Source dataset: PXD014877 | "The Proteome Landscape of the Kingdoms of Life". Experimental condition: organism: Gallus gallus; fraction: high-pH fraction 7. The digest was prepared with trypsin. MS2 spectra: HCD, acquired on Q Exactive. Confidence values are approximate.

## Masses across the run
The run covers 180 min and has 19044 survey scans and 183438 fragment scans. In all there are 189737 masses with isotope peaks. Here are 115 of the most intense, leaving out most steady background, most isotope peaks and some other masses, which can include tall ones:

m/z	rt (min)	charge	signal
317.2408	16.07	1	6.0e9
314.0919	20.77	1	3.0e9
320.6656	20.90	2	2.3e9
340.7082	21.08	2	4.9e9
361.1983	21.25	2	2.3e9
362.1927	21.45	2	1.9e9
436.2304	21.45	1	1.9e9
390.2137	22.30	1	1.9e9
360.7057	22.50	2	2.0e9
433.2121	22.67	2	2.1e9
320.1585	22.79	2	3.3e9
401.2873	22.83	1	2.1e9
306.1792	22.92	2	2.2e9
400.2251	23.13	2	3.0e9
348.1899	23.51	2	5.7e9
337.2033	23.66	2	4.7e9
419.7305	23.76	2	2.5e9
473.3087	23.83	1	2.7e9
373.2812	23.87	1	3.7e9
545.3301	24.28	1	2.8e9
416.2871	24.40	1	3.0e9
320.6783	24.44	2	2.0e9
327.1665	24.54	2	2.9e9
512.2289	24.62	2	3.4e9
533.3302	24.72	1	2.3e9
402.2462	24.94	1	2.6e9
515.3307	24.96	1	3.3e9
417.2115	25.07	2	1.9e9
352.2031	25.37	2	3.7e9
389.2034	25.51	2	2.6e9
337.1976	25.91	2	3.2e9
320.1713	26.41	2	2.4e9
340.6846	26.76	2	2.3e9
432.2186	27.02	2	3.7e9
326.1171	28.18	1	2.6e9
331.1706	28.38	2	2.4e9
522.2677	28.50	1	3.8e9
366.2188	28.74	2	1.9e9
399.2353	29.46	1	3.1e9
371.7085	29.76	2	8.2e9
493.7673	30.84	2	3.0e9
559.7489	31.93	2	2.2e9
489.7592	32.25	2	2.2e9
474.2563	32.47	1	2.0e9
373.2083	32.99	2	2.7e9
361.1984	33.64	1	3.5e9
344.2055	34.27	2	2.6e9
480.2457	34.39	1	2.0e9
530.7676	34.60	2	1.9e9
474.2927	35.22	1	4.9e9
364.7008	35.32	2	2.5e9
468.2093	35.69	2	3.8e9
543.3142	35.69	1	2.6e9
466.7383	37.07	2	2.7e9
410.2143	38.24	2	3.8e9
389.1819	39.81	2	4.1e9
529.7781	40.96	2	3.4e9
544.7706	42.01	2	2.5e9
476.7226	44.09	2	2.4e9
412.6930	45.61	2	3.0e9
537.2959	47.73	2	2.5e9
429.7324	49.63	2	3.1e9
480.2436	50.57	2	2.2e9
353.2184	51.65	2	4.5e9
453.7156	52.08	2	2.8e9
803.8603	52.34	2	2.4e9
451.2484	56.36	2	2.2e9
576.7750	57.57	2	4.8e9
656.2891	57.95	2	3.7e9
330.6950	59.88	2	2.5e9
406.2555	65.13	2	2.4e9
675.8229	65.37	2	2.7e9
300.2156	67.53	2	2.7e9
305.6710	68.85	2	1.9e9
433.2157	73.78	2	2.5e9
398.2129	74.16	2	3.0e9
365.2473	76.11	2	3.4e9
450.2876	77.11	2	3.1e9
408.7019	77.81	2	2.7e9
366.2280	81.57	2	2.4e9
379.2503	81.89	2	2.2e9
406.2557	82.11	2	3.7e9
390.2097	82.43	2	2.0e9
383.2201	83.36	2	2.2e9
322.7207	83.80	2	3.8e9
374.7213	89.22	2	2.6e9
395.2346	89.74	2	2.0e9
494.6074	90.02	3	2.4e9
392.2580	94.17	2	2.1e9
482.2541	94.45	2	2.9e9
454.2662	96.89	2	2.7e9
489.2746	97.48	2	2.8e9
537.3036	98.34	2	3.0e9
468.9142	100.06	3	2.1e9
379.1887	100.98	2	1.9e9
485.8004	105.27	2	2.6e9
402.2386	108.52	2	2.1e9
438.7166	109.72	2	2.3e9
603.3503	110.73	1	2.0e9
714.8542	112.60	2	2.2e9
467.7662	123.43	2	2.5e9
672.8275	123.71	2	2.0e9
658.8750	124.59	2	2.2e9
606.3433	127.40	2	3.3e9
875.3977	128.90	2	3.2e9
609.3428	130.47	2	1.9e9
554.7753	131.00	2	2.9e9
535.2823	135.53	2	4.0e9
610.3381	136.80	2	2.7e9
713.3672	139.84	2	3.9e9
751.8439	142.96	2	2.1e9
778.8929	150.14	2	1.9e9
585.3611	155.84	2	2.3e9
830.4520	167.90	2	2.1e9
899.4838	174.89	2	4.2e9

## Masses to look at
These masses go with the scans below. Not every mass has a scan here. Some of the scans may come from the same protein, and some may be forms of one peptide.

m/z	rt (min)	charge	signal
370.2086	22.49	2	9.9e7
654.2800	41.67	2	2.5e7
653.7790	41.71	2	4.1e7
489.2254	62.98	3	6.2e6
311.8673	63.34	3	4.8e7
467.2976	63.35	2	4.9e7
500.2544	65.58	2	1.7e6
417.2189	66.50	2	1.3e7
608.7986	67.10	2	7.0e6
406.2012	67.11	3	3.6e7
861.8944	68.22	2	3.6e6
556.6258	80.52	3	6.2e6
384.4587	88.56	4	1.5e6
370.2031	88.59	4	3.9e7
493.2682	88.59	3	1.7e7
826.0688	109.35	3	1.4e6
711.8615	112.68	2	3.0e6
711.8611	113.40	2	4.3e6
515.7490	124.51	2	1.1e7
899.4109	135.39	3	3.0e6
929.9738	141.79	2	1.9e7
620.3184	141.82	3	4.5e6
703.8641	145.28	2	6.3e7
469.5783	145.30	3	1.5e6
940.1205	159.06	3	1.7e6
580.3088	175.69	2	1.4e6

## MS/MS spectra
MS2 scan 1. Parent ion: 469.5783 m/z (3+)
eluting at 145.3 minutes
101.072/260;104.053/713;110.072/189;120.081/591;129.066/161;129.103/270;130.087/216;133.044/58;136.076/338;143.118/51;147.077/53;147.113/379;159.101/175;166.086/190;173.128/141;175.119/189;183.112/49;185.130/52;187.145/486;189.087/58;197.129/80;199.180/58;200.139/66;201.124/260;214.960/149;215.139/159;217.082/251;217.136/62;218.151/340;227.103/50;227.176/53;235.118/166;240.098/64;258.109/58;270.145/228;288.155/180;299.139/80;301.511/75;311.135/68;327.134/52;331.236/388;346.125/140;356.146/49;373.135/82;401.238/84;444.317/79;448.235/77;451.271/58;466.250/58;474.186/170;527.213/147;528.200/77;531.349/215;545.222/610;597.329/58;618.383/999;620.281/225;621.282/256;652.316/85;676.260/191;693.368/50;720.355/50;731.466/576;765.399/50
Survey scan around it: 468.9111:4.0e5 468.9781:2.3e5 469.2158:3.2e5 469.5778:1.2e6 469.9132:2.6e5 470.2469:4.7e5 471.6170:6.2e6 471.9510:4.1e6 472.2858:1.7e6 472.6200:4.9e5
Peak labels:
147.113: y1 +K
218.151: y2 +A
331.236: y3 +L
444.317: y4 +I
531.349: y5 +S
618.383: y6 +S
731.466: y7 +L
217.082: b2 +TD
346.125: b3 +E
474.186: b4 +Q
545.222: b5 +A
676.260: b6 +M
129.103: y1-H2O
130.087: y1-NH3
200.139: y2-H2O
201.124: y2-NH3
527.213: b5-H2O
528.200: b5-NH3
189.087: a2
185.130: int LA
199.180: int IL-CO
227.176: int IL
240.098: int EQ-H2O
258.109: int EQ
270.145: int LSS-H2O
288.155: int LSS
373.135: int DEQ
401.238: int LSSI
101.072: Imm-Q
104.053: Imm-M
Peptide: TDEQAMLSSILAK
Estimated probability: 0.99

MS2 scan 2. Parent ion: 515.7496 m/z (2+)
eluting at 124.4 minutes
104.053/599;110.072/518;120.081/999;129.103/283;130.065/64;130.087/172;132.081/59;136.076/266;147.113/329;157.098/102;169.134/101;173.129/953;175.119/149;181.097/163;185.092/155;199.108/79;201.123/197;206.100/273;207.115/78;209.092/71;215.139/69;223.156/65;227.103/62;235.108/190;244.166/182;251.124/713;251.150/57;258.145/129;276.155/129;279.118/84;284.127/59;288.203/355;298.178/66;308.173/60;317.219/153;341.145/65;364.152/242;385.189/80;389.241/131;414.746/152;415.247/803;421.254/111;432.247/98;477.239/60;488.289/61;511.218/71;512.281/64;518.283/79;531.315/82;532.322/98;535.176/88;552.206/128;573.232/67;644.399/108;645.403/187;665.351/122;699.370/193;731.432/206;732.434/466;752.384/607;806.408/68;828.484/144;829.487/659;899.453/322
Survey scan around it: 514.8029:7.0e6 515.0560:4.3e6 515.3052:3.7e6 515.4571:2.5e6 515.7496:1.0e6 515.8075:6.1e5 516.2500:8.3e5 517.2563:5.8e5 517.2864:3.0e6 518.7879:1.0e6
Peak labels:
147.113: y1 +K
276.155: y2 +E
389.241: y3 +I
518.283: y4 +E
665.351: y5 +F
752.384: y6 +S
899.453: y7 +F
279.118: b2 +MF
129.103: y1-H2O
130.087: y1-NH3
258.145: y2-H2O
251.124: a2
364.152: int SFE
477.239: int SFEI
511.218: int FSFE
104.053: Imm-M
120.081: Imm-F
Peptide: MFSFEIEK
Estimated probability: 0.99

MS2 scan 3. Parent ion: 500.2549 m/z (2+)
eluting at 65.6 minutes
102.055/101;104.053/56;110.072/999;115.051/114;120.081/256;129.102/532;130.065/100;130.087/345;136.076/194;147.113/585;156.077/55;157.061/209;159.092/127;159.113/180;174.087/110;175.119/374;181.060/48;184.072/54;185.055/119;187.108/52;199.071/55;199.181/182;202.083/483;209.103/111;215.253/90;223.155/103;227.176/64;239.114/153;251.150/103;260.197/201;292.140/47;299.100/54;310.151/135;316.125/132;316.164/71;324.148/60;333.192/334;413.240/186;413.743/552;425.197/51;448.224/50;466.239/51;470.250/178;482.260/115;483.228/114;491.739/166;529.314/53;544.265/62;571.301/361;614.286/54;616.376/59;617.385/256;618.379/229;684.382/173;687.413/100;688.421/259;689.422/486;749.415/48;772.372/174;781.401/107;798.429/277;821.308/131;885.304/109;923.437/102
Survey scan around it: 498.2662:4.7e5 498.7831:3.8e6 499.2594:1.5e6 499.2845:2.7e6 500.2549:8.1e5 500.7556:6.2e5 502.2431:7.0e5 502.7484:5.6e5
Peak labels:
147.113: y1 +K
333.192: y2 +W
470.250: y3 +H
571.301: y4 +T
684.382: y5 +L
798.429: y6 +N
202.083: b2 +SN
316.125: b3 +N
129.102: y1-H2O
130.087: y1-NH3
316.164: y2-NH3
781.401: y6-NH3
448.224: y7-NH3++
184.072: b2-H2O
185.055: b2-NH3
299.100: b3-NH3
174.087: a2
491.739: precursor-NH3++
239.114: int TH
324.148: int HW
425.197: int THW
466.239: int NLTH
110.072: Imm-H
159.092: Imm-W
Peptide: SNNLTHWK
Estimated probability: 0.99

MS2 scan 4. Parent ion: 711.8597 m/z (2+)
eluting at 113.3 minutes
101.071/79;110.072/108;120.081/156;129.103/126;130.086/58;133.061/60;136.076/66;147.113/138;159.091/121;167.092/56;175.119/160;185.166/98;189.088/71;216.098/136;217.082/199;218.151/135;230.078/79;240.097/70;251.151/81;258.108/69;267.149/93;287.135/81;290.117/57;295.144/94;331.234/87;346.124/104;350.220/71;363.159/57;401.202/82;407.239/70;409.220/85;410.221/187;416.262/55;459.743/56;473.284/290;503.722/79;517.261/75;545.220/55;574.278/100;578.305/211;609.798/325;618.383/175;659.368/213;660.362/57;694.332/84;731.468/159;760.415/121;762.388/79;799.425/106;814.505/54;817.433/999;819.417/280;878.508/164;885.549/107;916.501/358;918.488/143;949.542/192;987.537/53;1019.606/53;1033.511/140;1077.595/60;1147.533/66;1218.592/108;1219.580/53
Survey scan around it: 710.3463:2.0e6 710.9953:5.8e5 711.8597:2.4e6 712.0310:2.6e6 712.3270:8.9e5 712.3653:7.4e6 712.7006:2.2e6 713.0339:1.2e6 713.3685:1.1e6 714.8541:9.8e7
Against scan 1, this peptide measures about 15.99 Da heavier. Recurring here: that scan's b2, b3, b5, y1, y2, y3, y6 and y7.
Peak labels:
147.113: y1 +K
218.151: y2 +A
331.234: y3 +L
618.383: y6 +SSI
731.468: y7 +L
878.508: y8 +M[+15.9949]
949.542: y9 +A
1077.595: y10 +Q
217.082: b2 +TD
346.124: b3 +E
545.220: b5 +QA
129.103: y1-H2O
130.086: y1-NH3
814.505: y8-CH4SO
189.088: a2
101.071: Imm-Q
Peptide: TDEQAM[+15.9949]LSSILAK
Estimated probability: 0.99

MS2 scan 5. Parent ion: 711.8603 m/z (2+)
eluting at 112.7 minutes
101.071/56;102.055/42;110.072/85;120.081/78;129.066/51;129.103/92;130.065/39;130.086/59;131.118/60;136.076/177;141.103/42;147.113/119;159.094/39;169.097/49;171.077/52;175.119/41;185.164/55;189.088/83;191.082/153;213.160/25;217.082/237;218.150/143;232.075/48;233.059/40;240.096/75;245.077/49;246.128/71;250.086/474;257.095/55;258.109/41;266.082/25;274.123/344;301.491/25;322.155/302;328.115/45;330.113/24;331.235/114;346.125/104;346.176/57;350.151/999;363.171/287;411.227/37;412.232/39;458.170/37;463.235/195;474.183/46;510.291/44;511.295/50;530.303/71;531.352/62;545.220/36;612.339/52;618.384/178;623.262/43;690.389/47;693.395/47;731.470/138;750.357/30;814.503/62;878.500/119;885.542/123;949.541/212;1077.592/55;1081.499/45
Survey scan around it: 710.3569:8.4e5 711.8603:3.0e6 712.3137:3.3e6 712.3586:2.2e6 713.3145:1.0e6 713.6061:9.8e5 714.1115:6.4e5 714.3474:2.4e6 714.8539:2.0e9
The same precursor as scan 4. The peaks in common include scan 4's y1, y2, y3, y6, y7, y8, y9 and y10.
Peak labels:
147.113: y1 +K
218.150: y2 +A
331.235: y3 +L
531.352: y5 +SI
618.384: y6 +S
731.470: y7 +L
878.500: y8 +M[+15.9949]
949.541: y9 +A
1077.592: y10 +Q
217.082: b2 +TD
346.125: b3 +E
474.183: b4 +Q
545.220: b5 +A
129.103: y1-H2O
130.086: y1-NH3
814.503: y8-CH4SO
885.542: y9-CH4SO
530.303: y10-H2O++
328.115: b3-H2O
189.088: a2
101.071: Imm-Q
102.055: Imm-E
Peptide: TDEQAM[+15.9949]LSSILAK
Estimated probability: 0.99

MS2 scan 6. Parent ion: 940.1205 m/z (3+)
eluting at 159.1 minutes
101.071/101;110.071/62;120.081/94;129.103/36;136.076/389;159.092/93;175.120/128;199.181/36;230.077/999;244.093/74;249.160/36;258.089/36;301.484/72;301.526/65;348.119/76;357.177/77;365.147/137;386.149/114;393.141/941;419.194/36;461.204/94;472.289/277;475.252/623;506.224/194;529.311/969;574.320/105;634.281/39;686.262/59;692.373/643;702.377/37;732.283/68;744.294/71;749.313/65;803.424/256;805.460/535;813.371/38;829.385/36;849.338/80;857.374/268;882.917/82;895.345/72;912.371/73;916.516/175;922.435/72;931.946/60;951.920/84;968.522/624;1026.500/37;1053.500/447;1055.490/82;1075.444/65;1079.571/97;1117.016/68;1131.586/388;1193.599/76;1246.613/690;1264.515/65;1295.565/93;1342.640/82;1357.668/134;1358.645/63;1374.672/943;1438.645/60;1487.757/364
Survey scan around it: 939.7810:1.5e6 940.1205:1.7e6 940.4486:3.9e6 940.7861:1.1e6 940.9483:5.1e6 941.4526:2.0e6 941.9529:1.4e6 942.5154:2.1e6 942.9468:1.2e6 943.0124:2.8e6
Peak labels:
475.252: y5
574.320: y6 +V
702.377: y7 +Q
803.424: y8 +T
916.516: y9 +I
1079.571: y10 +Y
1193.599: y11 +N
882.917: y15++
744.294: b6
857.374: b7 +L
1053.500: b9 +PV
1438.645: b12 +PC[+57.0215]Q
129.103: y1-H2O
829.385: a7
386.149: int PC[+57.0215]Q
849.338: int PC[+57.0215]QWNY
101.071: Imm-Q
110.071: Imm-H
120.081: Imm-F
136.076: Imm-Y
159.092: Imm-W
Peptide: SFDQEHLPVPC[+57.0215]QWNYITQVPSSGK isolated at M+1
Estimated probability: 0.90

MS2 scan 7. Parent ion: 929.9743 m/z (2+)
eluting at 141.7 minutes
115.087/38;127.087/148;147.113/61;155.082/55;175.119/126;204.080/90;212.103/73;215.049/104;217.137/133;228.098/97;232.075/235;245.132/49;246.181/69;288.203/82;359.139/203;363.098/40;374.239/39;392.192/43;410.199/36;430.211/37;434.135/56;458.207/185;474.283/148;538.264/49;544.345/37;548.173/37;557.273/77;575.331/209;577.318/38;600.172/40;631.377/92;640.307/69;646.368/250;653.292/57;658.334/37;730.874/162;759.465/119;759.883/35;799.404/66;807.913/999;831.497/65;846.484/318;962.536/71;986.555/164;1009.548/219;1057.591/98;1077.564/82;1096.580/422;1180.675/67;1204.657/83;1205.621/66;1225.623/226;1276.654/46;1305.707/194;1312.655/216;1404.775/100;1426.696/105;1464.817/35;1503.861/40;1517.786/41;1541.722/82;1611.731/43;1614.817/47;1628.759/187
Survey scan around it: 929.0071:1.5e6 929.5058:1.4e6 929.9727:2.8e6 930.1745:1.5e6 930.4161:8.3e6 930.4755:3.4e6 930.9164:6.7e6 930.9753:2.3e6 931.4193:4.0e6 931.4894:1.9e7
Peak labels:
147.113: y1 +K
246.181: y2 +V
374.239: y3 +Q
544.345: y5 +GL
631.377: y6 +S
831.497: y8 +SI
962.536: y9 +M
1077.564: y10 +D
1205.621: y11 +Q
1276.654: y12 +A
730.874: y14++ +PS
1614.817: y16 +PG
807.913: y16++
245.132: b2 +ML
799.404: y16-NH3++
217.137: a2
538.264: int PGPSAQ
Peptide: MLPGPSAQDMSISGLQVK
Estimated probability: 0.99

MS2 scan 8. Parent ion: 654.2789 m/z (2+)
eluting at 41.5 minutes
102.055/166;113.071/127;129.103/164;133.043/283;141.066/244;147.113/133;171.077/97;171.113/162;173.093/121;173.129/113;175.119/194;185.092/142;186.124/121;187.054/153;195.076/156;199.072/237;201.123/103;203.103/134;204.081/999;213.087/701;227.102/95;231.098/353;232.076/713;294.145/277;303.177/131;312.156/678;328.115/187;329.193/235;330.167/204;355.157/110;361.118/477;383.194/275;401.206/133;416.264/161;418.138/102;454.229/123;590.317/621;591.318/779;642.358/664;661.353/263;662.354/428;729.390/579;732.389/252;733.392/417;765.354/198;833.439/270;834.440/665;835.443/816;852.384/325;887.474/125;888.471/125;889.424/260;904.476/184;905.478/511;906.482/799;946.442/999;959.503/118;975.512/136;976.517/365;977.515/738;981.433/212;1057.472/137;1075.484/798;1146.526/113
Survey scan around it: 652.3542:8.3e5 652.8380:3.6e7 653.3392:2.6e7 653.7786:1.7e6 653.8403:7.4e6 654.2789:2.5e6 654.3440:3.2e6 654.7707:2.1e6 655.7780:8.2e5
Peak labels:
175.119: y1 +R
303.177: y2 +Q
416.264: y3 +L
642.358: y5 +PE
729.390: y6 +S
889.424: y7 +C[+57.0215]
946.442: y8 +G
1075.484: y9 +E
1146.526: y10 +A
232.076: b2 +C[+57.0215]A
361.118: b3 +E
418.138: b4 +G
1057.472: y9-H2O
133.043: a1
204.081: a2
102.055: Imm-E
Peptide: C[+57.0215]AEGC[+57.0215]SPELQR isolated at M+1
Estimated probability: 0.99

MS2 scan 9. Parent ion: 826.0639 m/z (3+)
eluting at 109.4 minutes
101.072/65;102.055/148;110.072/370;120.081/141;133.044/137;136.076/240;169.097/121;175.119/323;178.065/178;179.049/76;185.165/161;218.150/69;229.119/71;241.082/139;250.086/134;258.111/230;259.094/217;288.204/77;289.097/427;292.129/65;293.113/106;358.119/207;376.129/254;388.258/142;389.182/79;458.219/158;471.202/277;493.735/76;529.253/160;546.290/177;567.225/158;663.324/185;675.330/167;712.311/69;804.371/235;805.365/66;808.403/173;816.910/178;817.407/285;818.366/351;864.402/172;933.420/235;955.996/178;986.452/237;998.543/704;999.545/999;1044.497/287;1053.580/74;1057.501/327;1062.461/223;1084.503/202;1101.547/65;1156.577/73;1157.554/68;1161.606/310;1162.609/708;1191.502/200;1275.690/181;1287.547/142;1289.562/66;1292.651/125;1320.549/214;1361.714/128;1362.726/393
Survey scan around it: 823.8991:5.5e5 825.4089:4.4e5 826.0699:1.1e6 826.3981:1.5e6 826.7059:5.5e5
Peak labels:
567.225: y4
1084.503: y8
712.311: y11++ +HSD
1044.497: y17++
1053.580: b10
292.129: y2-H2O
293.113: y2-NH3
258.111: b3-H2O
458.219: b5-H2O
816.910: b15-NH3++
101.072: Imm-Q
110.072: Imm-H
133.044: Imm-C(cam)
136.076: Imm-Y
817.407: b15-NH3++ iso1
Peptide: SSTLSTHLLIHSDTRPYPC[+57.0215]QY
Estimated probability: 0.60
Lower-ranked matches: another sequence or form, 0.40

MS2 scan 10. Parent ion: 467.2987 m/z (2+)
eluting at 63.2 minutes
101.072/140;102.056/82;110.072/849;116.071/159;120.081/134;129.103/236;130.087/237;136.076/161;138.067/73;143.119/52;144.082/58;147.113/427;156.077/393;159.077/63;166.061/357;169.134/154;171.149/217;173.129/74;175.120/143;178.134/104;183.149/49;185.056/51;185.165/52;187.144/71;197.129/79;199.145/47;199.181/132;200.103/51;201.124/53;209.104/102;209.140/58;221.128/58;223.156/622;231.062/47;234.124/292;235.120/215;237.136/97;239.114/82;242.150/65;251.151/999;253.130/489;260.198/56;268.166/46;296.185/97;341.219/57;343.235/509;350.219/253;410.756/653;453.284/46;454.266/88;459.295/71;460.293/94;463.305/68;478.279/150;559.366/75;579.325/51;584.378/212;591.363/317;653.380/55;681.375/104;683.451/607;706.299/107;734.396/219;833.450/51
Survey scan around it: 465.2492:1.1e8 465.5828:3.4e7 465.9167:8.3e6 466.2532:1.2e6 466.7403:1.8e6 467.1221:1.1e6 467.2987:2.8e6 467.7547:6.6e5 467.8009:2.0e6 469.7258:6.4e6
Peak labels:
147.113: y1 +K
343.235: y3 +PV
584.378: y5 +LQ
683.451: y6 +V
410.756: y7++ +H
251.151: b2 +LH
350.219: b3 +V
463.305: b4 +L
591.363: b5 +Q
296.185: b5++
129.103: y1-H2O
130.087: y1-NH3
453.284: y4-H2O
454.266: y4-NH3
223.156: a2
169.134: int PV-CO
197.129: int PV
209.140: int HV-CO
237.136: int HV
242.150: int LQ
341.219: int VLQ
478.279: int HVLQ
101.072: Imm-Q
110.072: Imm-H
Peptide: LHVLQPVK
Estimated probability: 0.99

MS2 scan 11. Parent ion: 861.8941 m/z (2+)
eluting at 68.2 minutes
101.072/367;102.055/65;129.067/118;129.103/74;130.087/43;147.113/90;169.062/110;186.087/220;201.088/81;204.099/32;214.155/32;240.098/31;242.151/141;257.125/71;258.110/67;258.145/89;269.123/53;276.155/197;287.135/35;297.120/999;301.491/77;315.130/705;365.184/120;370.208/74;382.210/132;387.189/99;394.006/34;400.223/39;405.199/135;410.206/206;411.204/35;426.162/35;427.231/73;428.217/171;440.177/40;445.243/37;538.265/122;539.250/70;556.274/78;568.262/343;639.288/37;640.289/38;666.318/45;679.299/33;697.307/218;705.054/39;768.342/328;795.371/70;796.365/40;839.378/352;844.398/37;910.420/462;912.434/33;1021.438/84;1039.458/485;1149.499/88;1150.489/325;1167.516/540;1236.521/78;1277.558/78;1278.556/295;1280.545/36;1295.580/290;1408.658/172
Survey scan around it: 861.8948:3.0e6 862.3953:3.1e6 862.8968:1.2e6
Peak labels:
147.113: y1 +K
276.155: y2 +E
405.199: y3 +E
568.262: y4 +Y
697.307: y5 +E
768.342: y6 +A
839.378: y7 +A
910.420: y8 +A
1039.458: y9 +E
1167.516: y10 +Q
1295.580: y11 +Q
1408.658: y12 +L
315.130: b3 +EGQ
428.217: b4 +L
556.274: b5 +Q
129.103: y1-H2O
130.087: y1-NH3
258.145: y2-H2O
387.189: y3-H2O
679.299: y5-H2O
1149.499: y10-H2O
1150.489: y10-NH3
1277.558: y11-H2O
1278.556: y11-NH3
639.288: y11-H2O++
169.062: b2-H2O
297.120: b3-H2O
410.206: b4-H2O
538.265: b5-H2O
539.250: b5-NH3
666.318: b6-H2O
795.371: b7-H2O
102.055: a1
287.135: a3
400.223: a4
186.087: int GQ
201.088: int EA
214.155: int QL-CO
240.098: int QE-H2O
242.151: int QL
257.125: int QQ
258.110: int QE
370.208: int QLQ
427.231: int GQLQ
101.072: Imm-Q
Peptide: EGQLQQEAAAEYEEK
Estimated probability: 0.99

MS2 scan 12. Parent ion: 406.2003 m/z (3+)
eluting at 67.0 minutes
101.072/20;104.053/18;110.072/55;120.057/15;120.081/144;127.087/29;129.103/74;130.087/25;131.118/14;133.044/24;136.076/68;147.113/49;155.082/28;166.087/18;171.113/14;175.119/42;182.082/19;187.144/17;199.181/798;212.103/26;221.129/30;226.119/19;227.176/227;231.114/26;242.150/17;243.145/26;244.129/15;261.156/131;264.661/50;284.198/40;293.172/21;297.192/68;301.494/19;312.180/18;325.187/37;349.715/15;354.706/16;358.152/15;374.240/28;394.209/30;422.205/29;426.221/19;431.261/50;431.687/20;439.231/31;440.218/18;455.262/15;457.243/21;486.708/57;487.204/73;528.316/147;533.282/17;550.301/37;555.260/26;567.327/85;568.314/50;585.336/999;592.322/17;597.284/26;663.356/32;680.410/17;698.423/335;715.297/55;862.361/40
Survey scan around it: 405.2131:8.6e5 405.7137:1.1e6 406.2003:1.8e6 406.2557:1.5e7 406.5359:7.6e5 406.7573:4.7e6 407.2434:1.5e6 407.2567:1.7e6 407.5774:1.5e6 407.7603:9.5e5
Peak labels:
175.119: y1 +R
312.180: y2 +H
426.221: y3 +N
555.260: y4 +E
715.297: y5 +C[+57.0215]
358.152: y5++
862.361: y6 +F
431.687: y6++
227.176: b2 +LL
486.708: y7-H2O++
487.204: y7-NH3++
199.181: a2
101.072: Imm-Q
110.072: Imm-H
120.081: Imm-F
133.044: Imm-C(cam)
Peptide: LLQFC[+57.0215]ENHR
Estimated probability: 0.99

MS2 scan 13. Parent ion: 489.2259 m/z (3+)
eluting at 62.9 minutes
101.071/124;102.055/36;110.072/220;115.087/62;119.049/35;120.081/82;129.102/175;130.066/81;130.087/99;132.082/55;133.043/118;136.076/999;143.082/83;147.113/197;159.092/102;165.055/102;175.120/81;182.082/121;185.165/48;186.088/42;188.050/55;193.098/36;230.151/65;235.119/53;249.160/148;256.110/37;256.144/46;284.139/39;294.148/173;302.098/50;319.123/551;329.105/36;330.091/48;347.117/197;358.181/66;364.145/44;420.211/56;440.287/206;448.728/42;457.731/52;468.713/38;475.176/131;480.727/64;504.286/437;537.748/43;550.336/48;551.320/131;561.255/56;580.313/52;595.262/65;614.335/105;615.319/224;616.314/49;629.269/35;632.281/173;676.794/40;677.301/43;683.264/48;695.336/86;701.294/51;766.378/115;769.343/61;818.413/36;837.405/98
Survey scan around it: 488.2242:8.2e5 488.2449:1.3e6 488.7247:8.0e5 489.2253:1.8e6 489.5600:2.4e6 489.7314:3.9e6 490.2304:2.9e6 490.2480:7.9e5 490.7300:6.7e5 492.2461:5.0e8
Peak labels:
147.113: y1 +K
420.211: y4 +SGE
769.343: y7 +HPD
537.748: y10++ +SAF
595.262: y11++ +D
676.794: y12++ +Y
129.102: y1-H2O
130.087: y1-NH3
249.160: a2
102.055: Imm-E
110.072: Imm-H
120.081: Imm-F
136.076: Imm-Y
677.301: y12++ iso1
Peptide: LYDSAFHPDSGEK
Estimated probability: 0.99

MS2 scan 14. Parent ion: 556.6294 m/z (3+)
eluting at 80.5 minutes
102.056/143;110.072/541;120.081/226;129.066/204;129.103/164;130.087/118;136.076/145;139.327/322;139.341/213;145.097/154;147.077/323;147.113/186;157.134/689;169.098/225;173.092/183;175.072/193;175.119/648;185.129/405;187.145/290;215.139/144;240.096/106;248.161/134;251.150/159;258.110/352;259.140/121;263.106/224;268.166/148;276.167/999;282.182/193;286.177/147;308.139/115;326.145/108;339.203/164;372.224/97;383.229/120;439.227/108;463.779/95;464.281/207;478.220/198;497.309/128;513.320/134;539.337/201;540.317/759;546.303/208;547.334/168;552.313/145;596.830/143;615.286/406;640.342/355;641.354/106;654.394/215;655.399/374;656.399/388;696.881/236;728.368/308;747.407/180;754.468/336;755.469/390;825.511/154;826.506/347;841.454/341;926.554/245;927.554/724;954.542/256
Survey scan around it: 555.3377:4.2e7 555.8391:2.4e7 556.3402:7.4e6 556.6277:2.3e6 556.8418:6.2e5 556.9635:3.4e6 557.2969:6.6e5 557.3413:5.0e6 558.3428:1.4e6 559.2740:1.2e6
Peak labels:
175.119: y1 +R
276.167: y2 +T
615.286: y5 +HSD
728.368: y6 +I
841.454: y7 +L
954.542: y8 +L
546.303: y9++ +H
596.830: y10++ +T
640.342: y11++ +S
696.881: y12++ +L
747.407: y13++ +T
175.072: b2 +SS
259.140: y2-NH3
258.110: b3-H2O
147.077: a2
326.145: int STH
110.072: Imm-H
Peptide: SSTLSTHLLIHSDTR
Estimated probability: 0.99

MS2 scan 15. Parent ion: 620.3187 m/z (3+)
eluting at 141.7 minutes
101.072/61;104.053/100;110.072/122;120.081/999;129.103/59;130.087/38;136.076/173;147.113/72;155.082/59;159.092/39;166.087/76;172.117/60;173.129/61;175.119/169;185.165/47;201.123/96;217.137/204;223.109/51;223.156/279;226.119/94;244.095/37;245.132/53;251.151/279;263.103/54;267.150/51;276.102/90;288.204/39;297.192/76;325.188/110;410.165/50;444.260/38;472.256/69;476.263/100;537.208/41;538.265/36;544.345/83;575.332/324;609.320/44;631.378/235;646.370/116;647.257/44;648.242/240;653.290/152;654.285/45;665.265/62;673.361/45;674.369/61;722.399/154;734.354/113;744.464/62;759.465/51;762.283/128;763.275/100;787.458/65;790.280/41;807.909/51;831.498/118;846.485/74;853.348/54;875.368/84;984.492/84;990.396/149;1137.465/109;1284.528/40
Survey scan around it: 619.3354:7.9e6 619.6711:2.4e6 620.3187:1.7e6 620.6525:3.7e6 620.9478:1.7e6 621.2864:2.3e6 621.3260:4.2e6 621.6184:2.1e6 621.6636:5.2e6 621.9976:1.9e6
The same neutral mass as scan 7, at another charge and at about the same time. The peaks in common include that scan's b2, y1, y5, y6, y8 and y16++.
Peak labels:
147.113: y1 +K
544.345: y5
631.378: y6 +S
744.464: y7 +I
831.498: y8 +S
807.909: y16++
245.132: b2 +ML
129.103: y1-H2O
130.087: y1-NH3
217.137: a2
101.072: Imm-Q
104.053: Imm-M
Peptide: MLPGPSAQDMSISGLQVK
Estimated probability: 0.90

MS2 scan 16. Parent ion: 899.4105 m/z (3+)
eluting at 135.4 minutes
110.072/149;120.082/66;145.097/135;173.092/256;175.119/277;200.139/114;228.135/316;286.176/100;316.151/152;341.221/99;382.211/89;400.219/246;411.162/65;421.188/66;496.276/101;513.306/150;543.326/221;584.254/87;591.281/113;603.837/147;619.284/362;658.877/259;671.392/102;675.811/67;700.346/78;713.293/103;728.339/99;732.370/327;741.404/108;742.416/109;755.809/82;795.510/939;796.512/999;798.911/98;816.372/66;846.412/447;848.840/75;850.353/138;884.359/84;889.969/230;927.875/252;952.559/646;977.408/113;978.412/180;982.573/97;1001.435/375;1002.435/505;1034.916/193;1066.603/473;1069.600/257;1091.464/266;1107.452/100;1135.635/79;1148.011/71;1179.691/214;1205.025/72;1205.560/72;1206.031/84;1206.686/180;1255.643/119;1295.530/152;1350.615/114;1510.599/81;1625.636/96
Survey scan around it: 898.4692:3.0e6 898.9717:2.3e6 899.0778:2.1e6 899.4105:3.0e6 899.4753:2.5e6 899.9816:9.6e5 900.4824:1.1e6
Peak labels:
175.119: y1 +R
421.188: y3 +MD
584.254: y4 +Y
713.293: y5 +E
850.353: y6 +H
978.412: y7 +Q
1107.452: y8 +E
1510.599: y12
755.809: y12++
1625.636: y13 +D
848.840: y14++ +A
884.359: y15++ +A
927.875: y16++ +S
977.408: y17++ +V
1034.916: y18++ +D
1091.464: y19++ +I
1148.011: y20++ +I
1205.025: y21++ +N
173.092: b2 +TA
286.176: b3 +I
400.219: b4 +N
513.306: b5 +I
1069.600: b11
382.211: b4-H2O
496.276: b5-NH3
145.097: a2
341.221: int INI
110.072: Imm-H
Peptide: TAINIIDVSAADSQGMEQHEYMDR isolated at M+2
Estimated probability: 0.99

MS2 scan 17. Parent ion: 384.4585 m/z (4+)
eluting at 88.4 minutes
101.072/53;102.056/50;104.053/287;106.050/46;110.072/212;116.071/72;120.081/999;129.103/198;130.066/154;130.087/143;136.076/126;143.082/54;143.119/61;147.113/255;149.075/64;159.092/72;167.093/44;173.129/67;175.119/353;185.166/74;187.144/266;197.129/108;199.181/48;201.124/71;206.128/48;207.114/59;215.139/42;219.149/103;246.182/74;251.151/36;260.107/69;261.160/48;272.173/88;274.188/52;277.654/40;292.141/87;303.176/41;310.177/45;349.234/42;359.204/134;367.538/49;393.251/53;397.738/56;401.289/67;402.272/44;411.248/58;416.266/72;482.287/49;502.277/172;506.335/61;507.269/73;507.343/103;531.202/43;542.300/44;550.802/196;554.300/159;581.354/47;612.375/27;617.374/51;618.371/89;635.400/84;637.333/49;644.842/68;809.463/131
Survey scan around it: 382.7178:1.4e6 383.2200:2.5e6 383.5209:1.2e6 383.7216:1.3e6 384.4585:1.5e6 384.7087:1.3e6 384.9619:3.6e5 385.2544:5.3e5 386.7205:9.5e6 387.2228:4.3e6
Peak labels:
175.119: y1 +R
274.188: y2 +V
411.248: y3 +H
206.128: y3++
809.463: y7
502.277: y8++ +H[+57.0215]
550.802: y9++ +P
367.538: y9+++
644.842: y11++ +ST
219.149: a2
102.056: Imm-E
110.072: Imm-H
120.081: Imm-F
Peptide: VFSTPH[+57.0215]GLEVHVR
Estimated probability: 0.70
Lower-ranked matches: another sequence or form, 0.30

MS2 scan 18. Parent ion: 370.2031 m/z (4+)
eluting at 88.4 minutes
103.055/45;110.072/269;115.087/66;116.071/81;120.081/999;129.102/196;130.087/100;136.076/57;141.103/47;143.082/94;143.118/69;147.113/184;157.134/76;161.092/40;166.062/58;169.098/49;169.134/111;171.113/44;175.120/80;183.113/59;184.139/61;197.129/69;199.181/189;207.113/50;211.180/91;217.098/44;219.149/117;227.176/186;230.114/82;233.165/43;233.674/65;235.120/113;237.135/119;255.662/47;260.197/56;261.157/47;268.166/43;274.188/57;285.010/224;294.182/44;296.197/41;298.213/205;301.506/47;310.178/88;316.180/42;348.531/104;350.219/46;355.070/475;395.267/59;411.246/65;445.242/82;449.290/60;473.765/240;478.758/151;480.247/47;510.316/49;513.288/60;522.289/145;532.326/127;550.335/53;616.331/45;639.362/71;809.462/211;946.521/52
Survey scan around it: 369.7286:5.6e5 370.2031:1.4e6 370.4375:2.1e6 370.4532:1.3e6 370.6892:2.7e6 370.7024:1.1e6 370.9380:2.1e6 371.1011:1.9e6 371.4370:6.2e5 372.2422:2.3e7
Peak labels:
175.120: y1 +R
274.188: y2 +V
411.246: y3 +H
510.316: y4 +V
255.662: y4++
639.362: y5 +E
809.462: y7 +GL
946.521: y8 +H
473.765: y8++
316.180: y8+++
522.289: y9++ +P
348.531: y9+++
616.331: y11++ +ST
513.288: y9-H2O++
219.149: a2
110.072: Imm-H
120.081: Imm-F
Peptide: VFSTPHGLEVHVR
Estimated probability: 0.99

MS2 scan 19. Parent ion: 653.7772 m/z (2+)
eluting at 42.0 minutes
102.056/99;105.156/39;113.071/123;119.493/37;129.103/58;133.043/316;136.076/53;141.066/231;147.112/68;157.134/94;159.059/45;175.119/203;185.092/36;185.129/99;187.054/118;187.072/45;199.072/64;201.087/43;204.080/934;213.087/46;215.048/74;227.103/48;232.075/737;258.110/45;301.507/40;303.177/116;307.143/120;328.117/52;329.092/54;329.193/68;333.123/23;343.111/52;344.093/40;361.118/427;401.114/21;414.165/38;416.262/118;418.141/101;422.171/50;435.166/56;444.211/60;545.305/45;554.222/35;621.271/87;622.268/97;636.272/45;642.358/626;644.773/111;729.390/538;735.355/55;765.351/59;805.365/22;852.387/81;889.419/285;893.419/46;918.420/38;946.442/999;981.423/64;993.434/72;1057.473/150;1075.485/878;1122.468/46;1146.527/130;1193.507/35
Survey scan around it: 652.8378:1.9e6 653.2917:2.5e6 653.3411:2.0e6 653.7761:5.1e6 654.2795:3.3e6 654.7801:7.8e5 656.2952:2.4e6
Peak labels:
175.119: y1 +R
303.177: y2 +Q
416.262: y3 +L
545.305: y4 +E
642.358: y5 +P
729.390: y6 +S
889.419: y7 +C[+57.0215]
946.442: y8 +G
1075.485: y9 +E
1146.527: y10 +A
232.075: b2 +C[+57.0215]A
361.118: b3 +E
418.141: b4 +G
1057.473: y9-H2O
343.111: b3-H2O
133.043: a1
204.080: a2
333.123: a3
644.773: precursor-H2O++
185.092: int SP
187.072: int EG
201.087: int AE
227.103: int PE
258.110: int AEG
102.056: Imm-E
Peptide: C[+57.0215]AEGC[+57.0215]SPELQR
Estimated probability: 0.99

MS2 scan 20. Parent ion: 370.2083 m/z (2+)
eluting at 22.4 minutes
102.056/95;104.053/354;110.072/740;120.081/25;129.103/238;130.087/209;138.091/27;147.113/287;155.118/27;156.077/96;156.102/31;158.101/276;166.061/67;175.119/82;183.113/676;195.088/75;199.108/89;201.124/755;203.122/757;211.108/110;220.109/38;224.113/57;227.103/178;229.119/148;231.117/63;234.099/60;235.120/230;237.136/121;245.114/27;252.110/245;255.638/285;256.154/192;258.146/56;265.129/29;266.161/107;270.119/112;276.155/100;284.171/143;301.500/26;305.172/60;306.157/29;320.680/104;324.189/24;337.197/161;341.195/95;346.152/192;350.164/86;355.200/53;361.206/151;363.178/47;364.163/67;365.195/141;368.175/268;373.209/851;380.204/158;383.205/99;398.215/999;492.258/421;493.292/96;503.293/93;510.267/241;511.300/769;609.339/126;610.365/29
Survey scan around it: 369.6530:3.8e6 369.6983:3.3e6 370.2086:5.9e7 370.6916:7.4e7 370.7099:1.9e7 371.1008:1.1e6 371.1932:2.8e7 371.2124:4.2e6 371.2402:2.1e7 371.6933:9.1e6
Peak labels:
147.113: y1 +K
284.171: y2 +H
341.195: y3 +G
398.215: y4 +G
511.300: y5 +I
256.154: y5++
610.365: y6 +V
229.119: b2 +EV
129.103: y1-H2O
130.087: y1-NH3
266.161: y2-H2O
380.204: y4-H2O
211.108: b2-H2O
324.189: b3-H2O
102.056: a1
201.124: a2
361.206: precursor-H2O++
252.110: int GGH
365.195: int IGGH
110.072: Imm-H
Peptide: EVIGGHK
Estimated probability: 0.95

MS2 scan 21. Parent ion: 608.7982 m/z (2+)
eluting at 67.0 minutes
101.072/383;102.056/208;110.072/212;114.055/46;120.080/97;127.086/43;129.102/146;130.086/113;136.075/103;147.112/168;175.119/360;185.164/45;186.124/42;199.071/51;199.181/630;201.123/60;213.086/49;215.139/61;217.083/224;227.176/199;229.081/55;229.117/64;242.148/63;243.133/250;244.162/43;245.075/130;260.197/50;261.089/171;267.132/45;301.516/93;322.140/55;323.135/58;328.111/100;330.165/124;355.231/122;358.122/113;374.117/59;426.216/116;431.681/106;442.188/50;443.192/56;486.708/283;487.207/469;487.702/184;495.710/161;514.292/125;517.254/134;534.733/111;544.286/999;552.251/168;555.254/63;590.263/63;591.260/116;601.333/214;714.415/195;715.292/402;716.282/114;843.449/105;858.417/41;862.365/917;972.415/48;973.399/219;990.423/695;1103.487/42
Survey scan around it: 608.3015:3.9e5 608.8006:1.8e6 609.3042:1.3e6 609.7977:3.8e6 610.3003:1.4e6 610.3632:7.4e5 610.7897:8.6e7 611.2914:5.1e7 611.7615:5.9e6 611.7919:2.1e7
Same neutral mass as scan 12, at another charge and at about the same time. Recurring here: that scan's b2, y1, y3, y4, y5, y6 and y6++.
Peak labels:
175.119: y1 +R
426.216: y3 +NH
555.254: y4 +E
715.292: y5 +C[+57.0215]
862.365: y6 +F
431.681: y6++
990.423: y7 +Q
495.710: y7++
1103.487: y8 +L
552.251: y8++
227.176: b2 +LL
355.231: b3 +Q
972.415: y7-H2O
973.399: y7-NH3
486.708: y7-H2O++
487.207: y7-NH3++
199.181: a2
242.148: int LQ
101.072: Imm-Q
102.056: Imm-E
110.072: Imm-H
120.080: Imm-F
Peptide: LLQFC[+57.0215]ENHR
Estimated probability: 0.99

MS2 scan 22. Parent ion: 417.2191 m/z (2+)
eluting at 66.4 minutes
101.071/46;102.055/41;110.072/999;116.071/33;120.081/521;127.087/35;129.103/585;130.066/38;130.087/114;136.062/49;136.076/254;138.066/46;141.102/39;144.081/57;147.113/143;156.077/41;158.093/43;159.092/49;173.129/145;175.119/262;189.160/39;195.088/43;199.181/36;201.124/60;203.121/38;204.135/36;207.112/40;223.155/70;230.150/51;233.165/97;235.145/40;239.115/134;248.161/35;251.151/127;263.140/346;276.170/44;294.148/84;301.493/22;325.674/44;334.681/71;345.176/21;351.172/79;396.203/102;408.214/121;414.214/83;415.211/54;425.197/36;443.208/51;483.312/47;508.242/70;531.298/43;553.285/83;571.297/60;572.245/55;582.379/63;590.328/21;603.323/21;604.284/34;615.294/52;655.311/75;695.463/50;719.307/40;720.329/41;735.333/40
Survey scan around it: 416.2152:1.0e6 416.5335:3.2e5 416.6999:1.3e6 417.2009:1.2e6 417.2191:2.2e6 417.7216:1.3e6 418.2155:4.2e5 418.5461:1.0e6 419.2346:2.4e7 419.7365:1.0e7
Peak labels:
263.140: y2 +PF
239.115: b2 +HT
443.208: b4 +GF
571.297: b5 +K
334.681: b6++ +P
425.197: b4-H2O
553.285: b5-H2O
325.674: b6-H2O++
415.211: a4
408.214: precursor-H2O++
110.072: Imm-H
120.081: Imm-F
Peptide: HTGFKPF
Estimated probability: 0.85
Lower-ranked matches: another sequence or form, 0.15

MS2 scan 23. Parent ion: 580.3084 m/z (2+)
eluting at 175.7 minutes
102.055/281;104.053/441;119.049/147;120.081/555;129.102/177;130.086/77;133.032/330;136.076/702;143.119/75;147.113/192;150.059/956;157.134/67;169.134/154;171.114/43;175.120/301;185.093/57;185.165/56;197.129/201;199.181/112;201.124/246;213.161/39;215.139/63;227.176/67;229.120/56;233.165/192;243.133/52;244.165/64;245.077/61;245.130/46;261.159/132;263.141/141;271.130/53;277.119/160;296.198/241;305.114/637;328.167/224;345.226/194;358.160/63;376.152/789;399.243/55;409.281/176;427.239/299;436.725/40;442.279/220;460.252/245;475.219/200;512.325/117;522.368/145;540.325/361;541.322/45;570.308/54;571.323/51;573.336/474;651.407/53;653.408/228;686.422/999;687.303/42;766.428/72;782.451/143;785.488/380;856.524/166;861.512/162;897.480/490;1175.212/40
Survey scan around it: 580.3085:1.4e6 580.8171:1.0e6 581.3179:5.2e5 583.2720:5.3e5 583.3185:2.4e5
Peak labels:
150.059: y1 +M
263.141: y2 +I
328.167: b3 +MPV
427.239: b4 +V
540.325: b5 +L
653.408: b6 +L
782.451: b7 +E
897.480: b8 +D
245.130: y2-H2O
399.243: a4
512.325: a5
296.198: int PVV
358.160: int LED
409.281: int PVVL
522.368: int PVVLL
651.407: int PVVLLE
102.055: Imm-E
104.053: Imm-M
Peptide: MPVVLLEDIM
Estimated probability: 0.99

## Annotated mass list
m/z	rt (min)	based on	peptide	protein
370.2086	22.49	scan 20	EVIGGHK	TARSL2 (or a close relative)
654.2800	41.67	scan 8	C[+57.0215]AEGC[+57.0215]SPELQR isolated at M+1	TARSL2
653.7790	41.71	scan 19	C[+57.0215]AEGC[+57.0215]SPELQR	TARSL2
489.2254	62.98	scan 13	LYDSAFHPDSGEK	SFXN2
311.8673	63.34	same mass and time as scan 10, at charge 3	LHVLQPVK	CHAF1A
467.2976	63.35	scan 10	LHVLQPVK	CHAF1A
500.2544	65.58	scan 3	SNNLTHWK	LAMTOR1
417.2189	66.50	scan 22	HTGFKPF	GFI1B (or a close relative)
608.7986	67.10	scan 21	LLQFC[+57.0215]ENHR	CHAF1A
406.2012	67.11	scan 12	LLQFC[+57.0215]ENHR	CHAF1A
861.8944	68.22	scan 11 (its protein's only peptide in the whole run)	EGQLQQEAAAEYEEK	PLCB2 (rests on one peptide)
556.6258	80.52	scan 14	SSTLSTHLLIHSDTR	GFI1B (or a close relative)
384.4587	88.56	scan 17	VFSTPH[+57.0215]GLEVHVR (uncertain)	GFI1B (or a close relative), if the peptide is right
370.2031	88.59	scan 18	VFSTPHGLEVHVR	GFI1B (or a close relative)
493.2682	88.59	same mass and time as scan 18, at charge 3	VFSTPHGLEVHVR	GFI1B (or a close relative)
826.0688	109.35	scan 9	SSTLSTHLLIHSDTRPYPC[+57.0215]QY (uncertain)	GFI1B (or a close relative), if the peptide is right
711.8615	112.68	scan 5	TDEQAM[+15.9949]LSSILAK	LAMTOR1
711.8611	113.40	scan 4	TDEQAM[+15.9949]LSSILAK	LAMTOR1
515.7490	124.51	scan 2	MFSFEIEK	TARSL2
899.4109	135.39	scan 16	TAINIIDVSAADSQGMEQHEYMDR isolated at M+2	LAMTOR1
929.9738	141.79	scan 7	MLPGPSAQDMSISGLQVK	GFI1B
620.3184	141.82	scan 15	MLPGPSAQDMSISGLQVK	GFI1B
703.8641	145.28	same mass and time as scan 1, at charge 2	TDEQAMLSSILAK	LAMTOR1
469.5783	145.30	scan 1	TDEQAMLSSILAK	LAMTOR1
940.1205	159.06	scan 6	SFDQEHLPVPC[+57.0215]QWNYITQVPSSGK isolated at M+1	CHAF1A
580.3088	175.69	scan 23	MPVVLLEDIM	CHAF1A

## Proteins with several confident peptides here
- Scans 1, 3, 4, 5 and 16: 3 peptides of Ragulator complex protein LAMTOR1 (LAMTOR1, A0A8V0XD39). These scans cover residues 62-98 and 110-117 of its 175 residues.
- Scans 2, 8, 19 and 20: 3 peptides of threonine--tRNA ligase (TARSL2, A0A8V1A0B9). These scans cover residues 36-46, 100-106 and 458-465 of its 785 residues. 1 of the peptides could also come from a close relative.
- Scans 6, 10, 12, 21 and 23: 4 peptides of Chromatin assembly factor 1 subunit A (CHAF1A, Q5R1T0). These scans cover residues 217-226, 535-543, 652-659 and 810-833 of its 937 residues.
- Scans 7, 14, 15, 18 and 22: 4 peptides of Zinc finger protein Gfi-1b (GFI1B, O42409). These scans cover residues 82-99, 178-190, 239-253 and 305-311 of its 337 residues. 3 of the peptides could also come from a close relative. Scans 9 and 17 may belong here too.